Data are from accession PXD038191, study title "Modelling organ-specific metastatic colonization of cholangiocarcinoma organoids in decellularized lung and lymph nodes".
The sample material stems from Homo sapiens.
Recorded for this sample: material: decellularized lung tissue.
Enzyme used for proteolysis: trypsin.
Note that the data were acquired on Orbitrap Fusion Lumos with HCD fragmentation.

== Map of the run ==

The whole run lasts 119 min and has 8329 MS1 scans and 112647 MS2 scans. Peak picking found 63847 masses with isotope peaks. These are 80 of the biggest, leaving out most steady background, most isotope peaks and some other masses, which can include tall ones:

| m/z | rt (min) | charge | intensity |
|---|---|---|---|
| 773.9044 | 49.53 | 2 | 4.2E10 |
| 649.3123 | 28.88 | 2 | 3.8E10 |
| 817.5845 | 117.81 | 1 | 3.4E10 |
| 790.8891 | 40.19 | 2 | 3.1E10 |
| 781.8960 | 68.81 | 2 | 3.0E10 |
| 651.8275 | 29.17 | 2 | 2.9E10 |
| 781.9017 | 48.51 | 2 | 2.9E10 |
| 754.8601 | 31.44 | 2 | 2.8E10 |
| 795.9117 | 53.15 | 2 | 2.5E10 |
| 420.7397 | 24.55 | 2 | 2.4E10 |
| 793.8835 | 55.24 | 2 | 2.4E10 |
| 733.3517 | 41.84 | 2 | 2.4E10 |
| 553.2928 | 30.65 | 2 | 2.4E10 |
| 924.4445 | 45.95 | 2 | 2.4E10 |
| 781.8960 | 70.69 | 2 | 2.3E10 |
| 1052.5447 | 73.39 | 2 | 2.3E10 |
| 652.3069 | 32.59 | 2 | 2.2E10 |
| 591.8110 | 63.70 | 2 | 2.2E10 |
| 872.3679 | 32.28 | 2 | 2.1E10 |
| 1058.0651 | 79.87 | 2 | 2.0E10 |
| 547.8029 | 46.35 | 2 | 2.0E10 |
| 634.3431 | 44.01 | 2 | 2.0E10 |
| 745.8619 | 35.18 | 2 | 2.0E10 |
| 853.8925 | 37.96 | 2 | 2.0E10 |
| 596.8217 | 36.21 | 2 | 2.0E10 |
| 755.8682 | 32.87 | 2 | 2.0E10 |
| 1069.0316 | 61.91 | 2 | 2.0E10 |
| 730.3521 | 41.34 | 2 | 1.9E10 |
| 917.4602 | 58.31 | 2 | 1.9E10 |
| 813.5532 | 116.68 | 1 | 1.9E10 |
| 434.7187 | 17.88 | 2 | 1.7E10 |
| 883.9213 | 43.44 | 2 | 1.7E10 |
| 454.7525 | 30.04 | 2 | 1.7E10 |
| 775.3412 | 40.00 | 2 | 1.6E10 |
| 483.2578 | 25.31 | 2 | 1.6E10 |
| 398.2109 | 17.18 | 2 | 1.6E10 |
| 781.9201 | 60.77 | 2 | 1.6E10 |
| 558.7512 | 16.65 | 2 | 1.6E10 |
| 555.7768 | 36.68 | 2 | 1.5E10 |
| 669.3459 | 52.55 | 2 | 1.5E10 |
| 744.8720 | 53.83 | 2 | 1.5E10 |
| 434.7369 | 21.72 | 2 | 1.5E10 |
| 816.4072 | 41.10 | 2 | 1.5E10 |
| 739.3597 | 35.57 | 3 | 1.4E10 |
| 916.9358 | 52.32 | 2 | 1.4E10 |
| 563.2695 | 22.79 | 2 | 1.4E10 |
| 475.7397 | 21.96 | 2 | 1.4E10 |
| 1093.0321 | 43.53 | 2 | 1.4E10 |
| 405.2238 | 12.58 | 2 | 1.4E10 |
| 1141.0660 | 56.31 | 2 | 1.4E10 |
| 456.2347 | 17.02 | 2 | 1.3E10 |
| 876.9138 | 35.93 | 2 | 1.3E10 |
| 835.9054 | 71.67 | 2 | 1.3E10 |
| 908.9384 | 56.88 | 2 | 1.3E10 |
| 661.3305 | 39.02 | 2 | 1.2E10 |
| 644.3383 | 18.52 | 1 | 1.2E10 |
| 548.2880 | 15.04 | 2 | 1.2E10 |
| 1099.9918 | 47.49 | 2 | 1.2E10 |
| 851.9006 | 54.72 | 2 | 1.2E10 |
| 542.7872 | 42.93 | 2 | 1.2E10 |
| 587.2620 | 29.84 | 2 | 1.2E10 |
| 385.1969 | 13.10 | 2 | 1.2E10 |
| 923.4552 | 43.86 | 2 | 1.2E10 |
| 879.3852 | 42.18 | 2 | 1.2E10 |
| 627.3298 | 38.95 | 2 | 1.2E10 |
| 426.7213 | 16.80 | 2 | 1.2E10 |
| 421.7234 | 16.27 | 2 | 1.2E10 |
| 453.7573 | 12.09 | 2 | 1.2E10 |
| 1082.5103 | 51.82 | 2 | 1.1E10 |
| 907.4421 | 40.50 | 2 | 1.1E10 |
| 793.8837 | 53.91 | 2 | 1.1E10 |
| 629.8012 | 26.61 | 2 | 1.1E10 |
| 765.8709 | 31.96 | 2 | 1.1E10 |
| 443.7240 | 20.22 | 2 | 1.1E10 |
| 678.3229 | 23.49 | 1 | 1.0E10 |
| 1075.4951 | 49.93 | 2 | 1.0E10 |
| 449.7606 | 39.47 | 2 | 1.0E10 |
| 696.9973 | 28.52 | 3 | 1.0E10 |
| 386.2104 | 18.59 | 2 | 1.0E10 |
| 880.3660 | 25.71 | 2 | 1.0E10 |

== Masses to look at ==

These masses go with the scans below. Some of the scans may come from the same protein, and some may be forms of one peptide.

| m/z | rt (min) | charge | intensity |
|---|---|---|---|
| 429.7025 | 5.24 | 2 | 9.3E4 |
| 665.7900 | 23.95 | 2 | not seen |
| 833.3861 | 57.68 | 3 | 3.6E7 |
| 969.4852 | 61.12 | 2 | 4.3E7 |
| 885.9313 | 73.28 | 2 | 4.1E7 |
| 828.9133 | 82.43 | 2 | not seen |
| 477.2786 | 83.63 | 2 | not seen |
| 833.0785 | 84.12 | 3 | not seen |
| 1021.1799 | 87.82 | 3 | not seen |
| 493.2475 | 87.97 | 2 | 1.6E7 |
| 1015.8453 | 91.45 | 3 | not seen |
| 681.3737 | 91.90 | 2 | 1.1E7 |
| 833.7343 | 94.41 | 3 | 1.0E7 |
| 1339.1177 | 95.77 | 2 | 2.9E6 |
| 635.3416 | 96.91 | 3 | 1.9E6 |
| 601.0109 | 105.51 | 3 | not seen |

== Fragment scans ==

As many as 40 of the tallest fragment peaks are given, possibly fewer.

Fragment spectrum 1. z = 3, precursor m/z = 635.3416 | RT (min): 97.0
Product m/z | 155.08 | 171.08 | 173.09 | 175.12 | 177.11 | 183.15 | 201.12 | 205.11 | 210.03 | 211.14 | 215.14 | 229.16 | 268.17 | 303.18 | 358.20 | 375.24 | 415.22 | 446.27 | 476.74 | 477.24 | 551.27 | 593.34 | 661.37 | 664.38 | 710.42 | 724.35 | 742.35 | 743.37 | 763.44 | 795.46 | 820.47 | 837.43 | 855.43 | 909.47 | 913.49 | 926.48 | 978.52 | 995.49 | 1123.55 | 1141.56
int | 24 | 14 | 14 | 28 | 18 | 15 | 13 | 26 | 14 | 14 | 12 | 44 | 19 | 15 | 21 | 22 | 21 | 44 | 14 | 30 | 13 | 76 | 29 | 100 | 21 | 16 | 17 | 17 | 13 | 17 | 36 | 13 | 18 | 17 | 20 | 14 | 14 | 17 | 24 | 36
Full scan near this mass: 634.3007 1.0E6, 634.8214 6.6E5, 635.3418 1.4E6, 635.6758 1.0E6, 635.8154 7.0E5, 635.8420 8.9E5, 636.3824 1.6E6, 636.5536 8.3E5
Plausible peptides:
1. ESAFVHAIASAGVAFAVTR	99%
From: Protein Wnt-3a (WNT3A, P56704) (or a close relative)
Fragment assignments: 664.38: y6, 593.34: y5, 446.27: y4, 1141.56: b12, 820.47: y8, 175.12: y1, 1123.55: b12-H2O, 375.24: y3, 855.43: b8, 742.35: b7, 995.49: b10-H2O, 724.35: b7-H2O, 926.48: b9, 201.12: internal VT, 763.44: y7, 837.43: b8-H2O

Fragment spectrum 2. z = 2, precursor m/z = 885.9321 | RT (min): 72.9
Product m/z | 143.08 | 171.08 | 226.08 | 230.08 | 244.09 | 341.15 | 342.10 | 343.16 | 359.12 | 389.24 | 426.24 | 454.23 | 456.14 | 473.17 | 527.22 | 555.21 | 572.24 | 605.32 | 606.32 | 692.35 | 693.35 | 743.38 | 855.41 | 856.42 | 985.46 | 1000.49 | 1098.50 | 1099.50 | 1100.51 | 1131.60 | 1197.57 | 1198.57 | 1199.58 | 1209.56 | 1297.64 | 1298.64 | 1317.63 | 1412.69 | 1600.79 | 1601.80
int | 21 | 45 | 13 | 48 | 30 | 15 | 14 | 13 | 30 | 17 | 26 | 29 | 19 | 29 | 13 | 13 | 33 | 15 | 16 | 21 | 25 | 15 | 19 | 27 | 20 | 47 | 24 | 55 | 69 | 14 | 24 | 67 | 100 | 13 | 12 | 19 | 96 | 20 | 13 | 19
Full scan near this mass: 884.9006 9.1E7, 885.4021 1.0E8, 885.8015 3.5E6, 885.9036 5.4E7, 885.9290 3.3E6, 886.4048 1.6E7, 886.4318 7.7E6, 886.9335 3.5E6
Plausible peptides:
1. GP(ox)P(ox)GLP(ox)GFP(ox)GSP(ox)GPMGIR	35%
2. something unlisted	65%
From: Collagen alpha-3(IV) chain (COL4A3, Q01955), if the peptide is right
Fragment assignments: 1317.63: y13, 1000.49: y10, 171.08: b2, 454.23: b5, 426.24: a5, 143.08: a2, 1601.80: y16 isotope, 743.38: y7, 341.15: b4, 1600.79: y16

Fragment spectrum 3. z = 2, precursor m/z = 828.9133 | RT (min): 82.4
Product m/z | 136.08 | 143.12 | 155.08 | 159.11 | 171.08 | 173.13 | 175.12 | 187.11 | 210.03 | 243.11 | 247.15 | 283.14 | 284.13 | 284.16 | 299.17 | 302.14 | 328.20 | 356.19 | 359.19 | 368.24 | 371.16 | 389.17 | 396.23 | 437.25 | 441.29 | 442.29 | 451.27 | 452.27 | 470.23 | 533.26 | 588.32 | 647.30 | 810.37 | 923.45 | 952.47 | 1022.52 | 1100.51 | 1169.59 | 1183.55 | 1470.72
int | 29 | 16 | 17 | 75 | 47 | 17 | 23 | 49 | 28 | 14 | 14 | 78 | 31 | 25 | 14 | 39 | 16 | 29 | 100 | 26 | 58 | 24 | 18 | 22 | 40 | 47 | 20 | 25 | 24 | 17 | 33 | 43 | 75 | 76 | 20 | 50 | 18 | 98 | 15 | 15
Plausible peptides:
1. SVDSVFVLYNQEEK	99%
From: Nidogen-1 (NID1, P14543)
Fragment assignments: 1169.59: y9, 923.45: y7, 159.11: a2, 810.37: y6, 371.16: b4-H2O, 1022.52: y8, 187.11: b2, 647.30: y5, 302.14: b3, 284.13: b3-H2O, 136.08: Imm-Y, 389.17: b4, 470.23: b5-H2O, 533.26: y4, 1470.72: y12, 247.15: internal VF, 243.11: internal NQ

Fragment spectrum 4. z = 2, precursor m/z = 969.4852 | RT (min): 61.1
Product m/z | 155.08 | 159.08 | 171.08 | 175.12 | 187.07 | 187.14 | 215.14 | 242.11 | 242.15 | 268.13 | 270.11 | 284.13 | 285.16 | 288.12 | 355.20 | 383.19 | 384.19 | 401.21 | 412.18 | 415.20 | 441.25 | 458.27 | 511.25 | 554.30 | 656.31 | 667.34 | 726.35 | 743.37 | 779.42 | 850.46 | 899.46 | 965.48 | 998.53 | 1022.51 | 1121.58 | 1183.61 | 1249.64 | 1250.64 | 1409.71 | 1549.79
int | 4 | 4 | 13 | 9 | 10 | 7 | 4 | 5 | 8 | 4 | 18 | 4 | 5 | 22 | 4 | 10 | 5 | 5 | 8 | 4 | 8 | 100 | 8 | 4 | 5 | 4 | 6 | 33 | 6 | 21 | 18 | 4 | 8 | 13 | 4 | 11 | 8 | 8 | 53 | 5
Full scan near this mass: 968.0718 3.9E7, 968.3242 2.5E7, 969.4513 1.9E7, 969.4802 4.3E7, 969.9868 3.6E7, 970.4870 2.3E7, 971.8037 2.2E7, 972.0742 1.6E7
Plausible peptides:
1. GETLQPEGQVGVP(ox)GDP(ox)GLR	70%
2. something unlisted	30%
From: Collagen alpha-3(IV) chain (COL4A3, Q01955), if the peptide is right
Fragment assignments: 458.27: y4, 1409.71: y14, 743.37: y7, 288.12: b3, 270.11: b3-H2O, 899.46: y9, 171.08: internal P(ox)G, 1183.61: y12, 187.07: b2, 383.19: b4-H2O, 175.12: y1, 998.53: y10, 441.25: y4-NH3, 412.18: internal QPEG, 511.25: b5-H2O, 242.15: internal LQ, 187.14: internal TL-CO, 726.35: y7-NH3, 285.16: internal GQV, 401.21: b4, 159.08: a2, 284.13: internal PEG, 215.14: internal TL

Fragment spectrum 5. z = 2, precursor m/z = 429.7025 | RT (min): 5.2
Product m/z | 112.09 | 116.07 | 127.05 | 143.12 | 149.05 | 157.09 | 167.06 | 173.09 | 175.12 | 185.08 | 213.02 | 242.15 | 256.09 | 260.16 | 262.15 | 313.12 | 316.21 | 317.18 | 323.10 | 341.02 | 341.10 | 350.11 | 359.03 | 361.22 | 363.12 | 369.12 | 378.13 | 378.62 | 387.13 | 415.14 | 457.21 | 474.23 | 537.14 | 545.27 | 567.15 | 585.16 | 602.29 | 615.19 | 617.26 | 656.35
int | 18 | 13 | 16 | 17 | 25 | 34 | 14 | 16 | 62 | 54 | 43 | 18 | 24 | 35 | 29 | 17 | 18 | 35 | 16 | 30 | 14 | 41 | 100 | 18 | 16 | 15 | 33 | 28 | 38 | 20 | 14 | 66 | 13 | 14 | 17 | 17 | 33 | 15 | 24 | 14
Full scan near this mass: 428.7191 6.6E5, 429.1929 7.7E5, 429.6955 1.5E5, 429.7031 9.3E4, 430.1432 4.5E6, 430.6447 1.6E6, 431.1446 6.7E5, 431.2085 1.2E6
Plausible peptides: unknown

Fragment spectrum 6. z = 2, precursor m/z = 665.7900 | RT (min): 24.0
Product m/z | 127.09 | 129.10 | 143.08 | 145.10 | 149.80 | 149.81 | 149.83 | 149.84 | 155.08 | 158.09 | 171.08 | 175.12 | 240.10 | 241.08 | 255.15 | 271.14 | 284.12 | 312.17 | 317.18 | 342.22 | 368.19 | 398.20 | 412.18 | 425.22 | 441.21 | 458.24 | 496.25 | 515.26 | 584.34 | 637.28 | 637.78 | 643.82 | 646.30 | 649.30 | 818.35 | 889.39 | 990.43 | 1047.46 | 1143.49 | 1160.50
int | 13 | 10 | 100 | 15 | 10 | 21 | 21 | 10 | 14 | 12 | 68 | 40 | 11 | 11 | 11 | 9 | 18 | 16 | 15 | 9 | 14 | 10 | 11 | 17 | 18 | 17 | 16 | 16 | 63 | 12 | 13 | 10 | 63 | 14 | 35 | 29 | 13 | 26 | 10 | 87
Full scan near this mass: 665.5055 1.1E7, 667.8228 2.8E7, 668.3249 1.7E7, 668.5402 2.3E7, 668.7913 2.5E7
Plausible peptides:
1. GP(ox)P(ox)GTAGDMGP(ox)P(ox)GR	75%
2. something unlisted	25%
From: Collagen alpha-3(IV) chain (COL4A3, Q01955), if the peptide is right
Fragment assignments: 143.08: a2, 1160.50: y12, 171.08: b2, 646.30: y6, 175.12: y1, 818.35: y8, 889.39: y9, 1047.46: y11, 441.21: y4-NH3, 284.12: b3, 458.24: y4, 515.26: y5, 990.43: y10, 637.28: y13++, 158.09: y1-NH3

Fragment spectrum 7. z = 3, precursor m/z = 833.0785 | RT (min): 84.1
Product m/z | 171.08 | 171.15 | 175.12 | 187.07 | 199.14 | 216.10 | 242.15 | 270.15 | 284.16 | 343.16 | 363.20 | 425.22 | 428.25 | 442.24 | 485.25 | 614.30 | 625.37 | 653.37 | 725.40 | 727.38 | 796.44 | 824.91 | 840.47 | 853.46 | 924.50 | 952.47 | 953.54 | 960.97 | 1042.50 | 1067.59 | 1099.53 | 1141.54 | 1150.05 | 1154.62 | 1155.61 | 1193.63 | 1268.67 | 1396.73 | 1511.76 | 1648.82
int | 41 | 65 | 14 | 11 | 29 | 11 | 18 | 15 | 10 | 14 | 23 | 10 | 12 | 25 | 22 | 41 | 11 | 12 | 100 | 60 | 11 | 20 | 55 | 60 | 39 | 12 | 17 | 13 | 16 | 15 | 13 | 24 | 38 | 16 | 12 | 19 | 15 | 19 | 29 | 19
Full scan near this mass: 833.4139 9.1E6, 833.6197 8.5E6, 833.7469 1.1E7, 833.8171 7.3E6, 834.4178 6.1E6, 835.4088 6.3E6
Plausible peptides:
1. VVTNYNSAHDQNSNLLIEYFR	99%
From: Protein-glutamine gamma-glutamyltransferase 2 (TGM2, P21980)
Fragment assignments: 171.15: a2, 727.38: y5, 840.47: y6, 614.30: y4, 1150.05: y19++, 1511.76: y12, 199.14: b2, 1141.54: y19-NH3++, 485.25: y3, 824.91: y13++, 1396.73: y11, 1648.82: y13, 1042.50: y17++, 1154.62: y9, 1067.59: y8, 1268.67: y10, 175.12: y1, 1099.53: y18++, 960.97: y16++, 428.25: internal SNLL, 216.10: internal TN

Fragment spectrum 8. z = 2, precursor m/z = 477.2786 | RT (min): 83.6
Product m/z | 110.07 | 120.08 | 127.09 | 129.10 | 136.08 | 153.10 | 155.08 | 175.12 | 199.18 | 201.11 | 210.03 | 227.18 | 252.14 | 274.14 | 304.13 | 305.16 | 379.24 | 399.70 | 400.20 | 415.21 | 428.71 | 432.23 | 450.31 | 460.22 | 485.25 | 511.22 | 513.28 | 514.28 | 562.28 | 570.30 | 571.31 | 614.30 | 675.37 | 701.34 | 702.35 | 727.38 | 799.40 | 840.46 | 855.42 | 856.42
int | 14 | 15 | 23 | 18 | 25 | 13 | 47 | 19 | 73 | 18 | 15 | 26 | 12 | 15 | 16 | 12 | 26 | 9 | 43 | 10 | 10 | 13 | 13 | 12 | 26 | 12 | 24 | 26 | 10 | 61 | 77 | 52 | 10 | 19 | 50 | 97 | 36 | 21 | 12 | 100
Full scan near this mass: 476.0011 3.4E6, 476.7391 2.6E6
Relative to scan 7, the neutral mass is about 1543.67 Da lighter. Recurring here: that scan's y1, y3, y4, y5 and y6.
Plausible peptides:
1. LLIEYFR	99%
From: Protein-glutamine gamma-glutamyltransferase 2 (TGM2, P21980)
Fragment assignments: 727.38: y5, 199.18: a2, 614.30: y4, 227.18: b2, 485.25: y3, 136.08: Imm-Y, 840.46: y6, 175.12: y1, 120.08: Imm-F, 305.16: y2-NH3

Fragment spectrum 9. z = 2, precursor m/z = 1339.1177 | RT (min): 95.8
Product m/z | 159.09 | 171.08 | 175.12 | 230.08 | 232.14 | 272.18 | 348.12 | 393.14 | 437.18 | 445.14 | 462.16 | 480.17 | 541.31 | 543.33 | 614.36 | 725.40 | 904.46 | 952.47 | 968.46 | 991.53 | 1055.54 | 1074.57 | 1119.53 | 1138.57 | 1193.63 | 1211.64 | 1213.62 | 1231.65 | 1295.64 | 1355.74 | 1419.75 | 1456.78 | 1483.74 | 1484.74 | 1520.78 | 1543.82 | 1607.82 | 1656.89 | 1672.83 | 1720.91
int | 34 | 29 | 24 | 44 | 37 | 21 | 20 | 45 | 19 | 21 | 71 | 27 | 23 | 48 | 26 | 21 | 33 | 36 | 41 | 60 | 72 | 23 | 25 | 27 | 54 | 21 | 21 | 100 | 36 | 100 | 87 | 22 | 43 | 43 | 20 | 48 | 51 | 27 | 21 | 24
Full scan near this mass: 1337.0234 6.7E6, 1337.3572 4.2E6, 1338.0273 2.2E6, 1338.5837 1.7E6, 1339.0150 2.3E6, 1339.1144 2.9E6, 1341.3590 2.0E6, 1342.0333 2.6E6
Plausible peptides:
1. NDYSYWLSTPALM(ox)PM(ox)NM(ox)APITGR	15%
2. NDYSYWLSTPALM(ox)P(ox)MNM(ox)APITGR	10%
3. NDYSYWLSTPALM(ox)P(ox)M(ox)NMAPITGR	10%
4. something unlisted	65%
From: Collagen alpha-3(IV) chain (COL4A3, Q01955), if the peptide is right
Fragment assignments, taking the likeliest candidate: 1055.54: y10-CH4SO, 462.16: b4-H2O, 543.33: y5, 393.14: b3, 230.08: b2, 1484.74: y14-CH4SO isotope, 1483.74: y14-CH4SO, 232.14: y2, 159.09: Imm-W, 480.17: b4, 614.36: y6, 1119.53: y10, 175.12: y1, 437.18: internal SYW

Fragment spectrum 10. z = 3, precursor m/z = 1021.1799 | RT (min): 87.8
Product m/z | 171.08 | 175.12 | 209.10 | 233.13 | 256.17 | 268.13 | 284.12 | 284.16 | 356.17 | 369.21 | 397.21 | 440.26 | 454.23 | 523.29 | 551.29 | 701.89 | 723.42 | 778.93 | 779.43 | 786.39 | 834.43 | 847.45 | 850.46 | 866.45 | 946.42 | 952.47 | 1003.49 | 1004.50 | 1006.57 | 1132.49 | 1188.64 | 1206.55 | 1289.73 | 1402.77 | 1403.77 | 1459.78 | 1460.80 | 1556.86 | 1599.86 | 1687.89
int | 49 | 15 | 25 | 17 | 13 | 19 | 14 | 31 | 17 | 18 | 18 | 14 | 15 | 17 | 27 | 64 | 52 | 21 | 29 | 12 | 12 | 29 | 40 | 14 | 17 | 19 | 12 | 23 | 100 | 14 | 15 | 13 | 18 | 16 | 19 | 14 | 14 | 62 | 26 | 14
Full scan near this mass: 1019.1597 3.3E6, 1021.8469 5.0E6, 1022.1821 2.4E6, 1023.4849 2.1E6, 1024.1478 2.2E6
Plausible peptides:
1. GEPGLLC(cam)TQC(cam)P(ox)YIPGP(ox)P(ox)GLP(ox)GLP(ox)GLHGVK	25%
2. GEP(ox)GLLC(cam)TQC(cam)PYIPGP(ox)P(ox)GLP(ox)GLP(ox)GLHGVK	5%
3. something unlisted	70%
From: Collagen alpha-3(IV) chain (COL4A3, Q01955), if the peptide is right
Fragment assignments, taking the likeliest candidate: 1006.57: y10, 701.89: y14++, 1556.86: y16, 723.42: y7, 284.16: internal P(ox)GL, 779.43: y16++ isotope, 551.29: internal PGP(ox)P(ox)GL, 778.93: y16++, 1403.77: y14 isotope, 268.13: internal PGP(ox), 1289.73: y13, 397.21: internal EPGL, 1402.77: y14, 454.23: b5, 1460.80: y15 isotope, 284.12: b3, 440.26: y4, 1459.78: y15

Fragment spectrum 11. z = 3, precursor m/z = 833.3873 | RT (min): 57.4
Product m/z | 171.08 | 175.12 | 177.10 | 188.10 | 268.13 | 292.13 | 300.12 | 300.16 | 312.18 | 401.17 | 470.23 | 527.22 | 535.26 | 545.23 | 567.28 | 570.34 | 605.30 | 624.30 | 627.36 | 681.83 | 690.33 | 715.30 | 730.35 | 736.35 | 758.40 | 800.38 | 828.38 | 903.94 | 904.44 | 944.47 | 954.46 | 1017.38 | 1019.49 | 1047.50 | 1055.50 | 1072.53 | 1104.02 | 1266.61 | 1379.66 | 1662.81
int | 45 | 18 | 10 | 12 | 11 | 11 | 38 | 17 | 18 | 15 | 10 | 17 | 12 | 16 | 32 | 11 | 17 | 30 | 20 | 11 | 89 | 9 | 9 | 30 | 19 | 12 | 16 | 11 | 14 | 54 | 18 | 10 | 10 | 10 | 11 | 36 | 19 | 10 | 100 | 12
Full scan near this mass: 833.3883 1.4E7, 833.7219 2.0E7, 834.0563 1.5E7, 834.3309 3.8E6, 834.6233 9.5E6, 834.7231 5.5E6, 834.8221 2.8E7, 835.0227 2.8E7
Plausible peptides:
1. SGFP(ox)GETGSP(ox)GIP(ox)GHQGEMGPLGQR	75%
2. something unlisted	25%
From: Collagen alpha-3(IV) chain (COL4A3, Q01955), if the peptide is right
Fragment assignments: 1379.66: y13, 690.33: y13++, 944.47: y9, 171.08: internal P(ox)G, 300.12: internal P(ox)GE, 1072.53: y10, 736.35: y22+++, 627.36: y6, 1104.02: y22++, 758.40: y7, 175.12: y1, 954.46: y19++, 605.30: y11++, 545.23: internal P(ox)GETGS, 401.17: internal P(ox)GET, 904.44: y18++ isotope, 1662.81: y16, 903.94: y18++, 292.13: b3, 570.34: y5, 681.83: y13-NH3++, 1055.50: y10-NH3, 1047.50: y21++, 1266.61: y12

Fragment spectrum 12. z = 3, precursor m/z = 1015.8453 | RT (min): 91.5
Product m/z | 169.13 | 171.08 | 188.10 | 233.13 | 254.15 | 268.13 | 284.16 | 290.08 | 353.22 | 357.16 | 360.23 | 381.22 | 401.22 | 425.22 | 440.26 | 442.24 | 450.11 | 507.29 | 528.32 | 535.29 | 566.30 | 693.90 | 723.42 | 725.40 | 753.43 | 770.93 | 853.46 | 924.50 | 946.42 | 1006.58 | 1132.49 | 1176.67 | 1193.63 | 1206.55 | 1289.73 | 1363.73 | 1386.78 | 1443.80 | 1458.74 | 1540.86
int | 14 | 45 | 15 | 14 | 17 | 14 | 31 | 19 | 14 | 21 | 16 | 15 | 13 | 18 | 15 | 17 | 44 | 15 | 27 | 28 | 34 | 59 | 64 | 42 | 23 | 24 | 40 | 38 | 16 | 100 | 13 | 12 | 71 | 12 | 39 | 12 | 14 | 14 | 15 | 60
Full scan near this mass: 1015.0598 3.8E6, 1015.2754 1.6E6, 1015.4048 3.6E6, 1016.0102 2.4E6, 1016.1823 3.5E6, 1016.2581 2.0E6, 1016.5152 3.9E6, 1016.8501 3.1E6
Plausible peptides:
1. GEP(ox)GLLC(cam)TQC(cam)PYIPGPP(ox)GLP(ox)GLP(ox)GLHGVK	35%
2. something unlisted	65%
From: Collagen alpha-3(IV) chain (COL4A3, Q01955), if the peptide is right
Fragment assignments: 1006.58: y10, 723.42: y7, 1540.86: y16, 693.90: y14++, 1289.73: y13, 284.16: internal P(ox)GL, 535.29: internal PGPP(ox)GL, 770.93: y16++, 381.22: internal PP(ox)GL, 440.26: y4, 268.13: internal GPP(ox), 1386.78: y14, 1443.80: y15, 1132.49: b10

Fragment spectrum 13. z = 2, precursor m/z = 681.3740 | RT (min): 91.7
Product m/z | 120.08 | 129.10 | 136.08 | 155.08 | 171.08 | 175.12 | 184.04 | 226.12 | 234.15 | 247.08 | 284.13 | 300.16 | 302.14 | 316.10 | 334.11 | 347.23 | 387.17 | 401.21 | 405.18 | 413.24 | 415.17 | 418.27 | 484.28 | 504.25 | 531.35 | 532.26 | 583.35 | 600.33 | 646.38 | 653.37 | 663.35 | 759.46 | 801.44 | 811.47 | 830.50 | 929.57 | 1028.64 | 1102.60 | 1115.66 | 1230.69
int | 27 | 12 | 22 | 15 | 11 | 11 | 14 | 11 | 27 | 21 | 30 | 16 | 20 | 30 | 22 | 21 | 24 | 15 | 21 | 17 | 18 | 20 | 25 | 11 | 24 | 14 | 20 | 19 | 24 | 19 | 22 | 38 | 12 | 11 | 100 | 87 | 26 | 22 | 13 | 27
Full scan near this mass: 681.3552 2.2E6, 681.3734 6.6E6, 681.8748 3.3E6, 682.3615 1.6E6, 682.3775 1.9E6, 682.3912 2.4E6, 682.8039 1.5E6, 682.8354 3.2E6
Plausible peptides:
1. MN(deam)SVVALDLAISK	95%
From: Nidogen-1 (NID1, P14543)
Fragment assignments: 830.50: y8, 929.57: y9, 759.46: y7, 316.10: b3-H2O, 284.13: internal N(deam)SV-H2O, 234.15: y2, 1028.64: y10, 531.35: y5, 646.38: y6, 334.11: b3, 347.23: y3, 247.08: b2, 302.14: internal N(deam)SV, 418.27: y4, 415.17: b4-H2O, 413.24: internal ALDL, 300.16: internal ALD, 401.21: internal N(deam)SVV, 129.10: y1-H2O

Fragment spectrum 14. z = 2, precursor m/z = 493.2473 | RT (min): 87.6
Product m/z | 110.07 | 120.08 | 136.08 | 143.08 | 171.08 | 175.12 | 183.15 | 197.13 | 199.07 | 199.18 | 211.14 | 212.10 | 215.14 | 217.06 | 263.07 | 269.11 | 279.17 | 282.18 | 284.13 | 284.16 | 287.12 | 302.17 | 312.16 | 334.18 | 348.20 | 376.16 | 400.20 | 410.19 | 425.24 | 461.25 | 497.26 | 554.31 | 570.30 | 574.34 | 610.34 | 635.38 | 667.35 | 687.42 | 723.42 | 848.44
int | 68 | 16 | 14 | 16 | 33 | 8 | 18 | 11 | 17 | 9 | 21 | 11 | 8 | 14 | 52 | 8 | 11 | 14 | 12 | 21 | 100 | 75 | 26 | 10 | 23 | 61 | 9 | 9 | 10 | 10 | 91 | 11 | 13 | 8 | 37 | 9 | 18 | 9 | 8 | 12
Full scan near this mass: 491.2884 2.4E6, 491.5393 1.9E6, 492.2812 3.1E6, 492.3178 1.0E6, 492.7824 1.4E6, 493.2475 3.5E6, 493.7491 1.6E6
Plausible peptides:
1. M(ox)DLLPLHM	99%
From: Protein-glutamine gamma-glutamyltransferase 2 (TGM2, P21980)
Fragment assignments: 287.12: y2, 497.26: y4, 110.07: Imm-H, 376.16: b3, 263.07: b2, 610.34: y5, 312.16: b3-CH4SO, 348.20: internal PLH, 211.14: internal LP, 183.15: internal LP-CO, 199.07: b2-CH4SO, 461.25: parent-CH4SO++, 425.24: b4-CH4SO, 635.38: b6-CH4SO, 400.20: y3, 269.11: y2-H2O, 723.42: y6

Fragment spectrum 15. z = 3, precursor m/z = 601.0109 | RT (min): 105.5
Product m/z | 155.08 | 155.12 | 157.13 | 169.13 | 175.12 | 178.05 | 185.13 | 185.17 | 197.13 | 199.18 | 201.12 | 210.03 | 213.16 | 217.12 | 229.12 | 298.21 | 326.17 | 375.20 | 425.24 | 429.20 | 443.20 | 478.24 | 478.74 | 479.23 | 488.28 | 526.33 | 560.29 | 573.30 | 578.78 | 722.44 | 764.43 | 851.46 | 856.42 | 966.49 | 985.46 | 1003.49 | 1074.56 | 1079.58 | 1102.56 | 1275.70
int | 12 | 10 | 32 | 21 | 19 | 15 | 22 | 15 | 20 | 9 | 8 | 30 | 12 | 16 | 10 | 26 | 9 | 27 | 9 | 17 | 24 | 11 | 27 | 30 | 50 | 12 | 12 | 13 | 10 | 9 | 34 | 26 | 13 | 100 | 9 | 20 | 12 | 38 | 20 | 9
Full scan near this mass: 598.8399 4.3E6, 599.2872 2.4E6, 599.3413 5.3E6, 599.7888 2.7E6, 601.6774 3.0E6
Plausible peptides:
1. ALLVEPVIN(deam)SYLLAER	99%
From: Protein-glutamine gamma-glutamyltransferase 2 (TGM2, P21980)
Fragment assignments: 966.49: y8, 488.28: y4, 1079.58: y9, 764.43: y6, 157.13: a2, 375.20: y3, 851.46: y7, 298.21: b3, 185.13: b2, 169.13: internal PV-CO, 197.13: internal PV, 175.12: y1, 185.17: internal LV-CO, 526.33: b5, 213.16: internal LV, 229.12: internal VE, 425.24: internal VEPV, 326.17: internal VEP, 722.44: b7, 1275.70: y11, 201.12: internal VE-CO

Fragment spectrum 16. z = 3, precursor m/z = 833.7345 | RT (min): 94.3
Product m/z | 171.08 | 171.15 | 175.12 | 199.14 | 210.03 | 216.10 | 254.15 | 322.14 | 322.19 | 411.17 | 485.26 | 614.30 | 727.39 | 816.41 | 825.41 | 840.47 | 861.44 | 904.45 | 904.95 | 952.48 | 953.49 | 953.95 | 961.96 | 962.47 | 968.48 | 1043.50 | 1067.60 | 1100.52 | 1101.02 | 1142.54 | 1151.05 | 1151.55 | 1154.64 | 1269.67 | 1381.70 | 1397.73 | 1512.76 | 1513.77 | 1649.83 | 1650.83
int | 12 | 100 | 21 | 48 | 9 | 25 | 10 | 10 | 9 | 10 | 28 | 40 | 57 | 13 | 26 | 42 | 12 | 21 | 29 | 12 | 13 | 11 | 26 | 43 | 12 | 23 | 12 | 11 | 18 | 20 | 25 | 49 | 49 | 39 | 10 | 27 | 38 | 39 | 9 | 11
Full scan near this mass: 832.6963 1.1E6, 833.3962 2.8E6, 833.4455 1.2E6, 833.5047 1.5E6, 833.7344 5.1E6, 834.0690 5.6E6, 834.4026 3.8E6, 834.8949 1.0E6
Relative to scan 7, this peptide measures about 1.97 Da heavier. The peaks in common include that scan's b2, y1, y3, y4, y5, y6, y8 and y9. Moved by the same mass, divided by the ion's charge: scan 7's y16++ to 961.96, y17++ to 1043.50, y18++ to 1100.52, y19++ to 1151.05.
Plausible peptides:
1. VVTNYN(deam)SAHDQN(deam)SNLLIEYFR	95%
From: Protein-glutamine gamma-glutamyltransferase 2 (TGM2, P21980)
Fragment assignments: 171.15: a2, 727.39: y5, 1151.55: y19++ isotope, 1154.64: y9, 199.14: b2, 962.47: y16++ isotope, 840.47: y6, 614.30: y4, 1513.77: y12 isotope, 1269.67: y10, 1512.76: y12, 904.95: y15++ isotope, 485.26: y3, 1397.73: y11, 961.96: y16++, 825.41: y13++, 216.10: internal TN, 1151.05: y19++, 1043.50: y17++, 175.12: y1, 904.45: y15++, 1142.54: y19-NH3++, 1101.02: y18++ isotope, 816.41: y13-H2O++, 1067.60: y8, 1100.52: y18++, 1650.83: y13 isotope, 411.17: internal N(deam)SAH, 1649.83: y13, 322.19: y2

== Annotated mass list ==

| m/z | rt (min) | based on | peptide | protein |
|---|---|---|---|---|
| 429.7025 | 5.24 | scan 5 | no label | - |
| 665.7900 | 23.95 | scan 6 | GP(ox)P(ox)GTAGDMGP(ox)P(ox)GR (uncertain) | COL4A3, if the peptide is right |
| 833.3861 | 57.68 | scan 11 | SGFP(ox)GETGSP(ox)GIP(ox)GHQGEMGPLGQR (uncertain) | COL4A3, if the peptide is right |
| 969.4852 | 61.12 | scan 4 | GETLQPEGQVGVP(ox)GDP(ox)GLR (uncertain) | COL4A3, if the peptide is right |
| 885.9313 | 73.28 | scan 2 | GP(ox)P(ox)GLP(ox)GFP(ox)GSP(ox)GPMGIR (only a guess) | COL4A3, if the peptide is right |
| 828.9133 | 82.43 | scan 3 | SVDSVFVLYNQEEK | NID1 |
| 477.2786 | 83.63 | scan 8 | LLIEYFR | TGM2 |
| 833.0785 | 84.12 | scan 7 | VVTNYNSAHDQNSNLLIEYFR | TGM2 |
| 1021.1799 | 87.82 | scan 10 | GEPGLLC(cam)TQC(cam)P(ox)YIPGP(ox)P(ox)GLP(ox)GLP(ox)GLHGVK (only a guess) | COL4A3, if the peptide is right |
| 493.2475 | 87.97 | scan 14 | M(ox)DLLPLHM | TGM2 |
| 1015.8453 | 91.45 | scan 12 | GEP(ox)GLLC(cam)TQC(cam)PYIPGPP(ox)GLP(ox)GLP(ox)GLHGVK (only a guess) | COL4A3, if the peptide is right |
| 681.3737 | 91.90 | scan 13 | MN(deam)SVVALDLAISK | NID1 |
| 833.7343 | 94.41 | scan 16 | VVTNYN(deam)SAHDQN(deam)SNLLIEYFR | TGM2 |
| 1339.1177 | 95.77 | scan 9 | NDYSYWLSTPALM(ox)PM(ox)NM(ox)APITGR (only a guess) | COL4A3, if the peptide is right |
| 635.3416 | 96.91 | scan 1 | ESAFVHAIASAGVAFAVTR | WNT3A (or a close relative) |
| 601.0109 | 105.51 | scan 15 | ALLVEPVIN(deam)SYLLAER | TGM2 |

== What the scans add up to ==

- Scans 3 and 13: 2 peptides of Nidogen-1 (NID1, P14543). These scans cover residues 634-647 and 1170-1182 of its 1247 residues.
- Scans 7, 8, 14, 15 and 16: 4 peptides of Protein-glutamine gamma-glutamyltransferase 2 (TGM2, P21980). These scans cover residues 297-317, 565-580 and 652-659 of its 687 residues.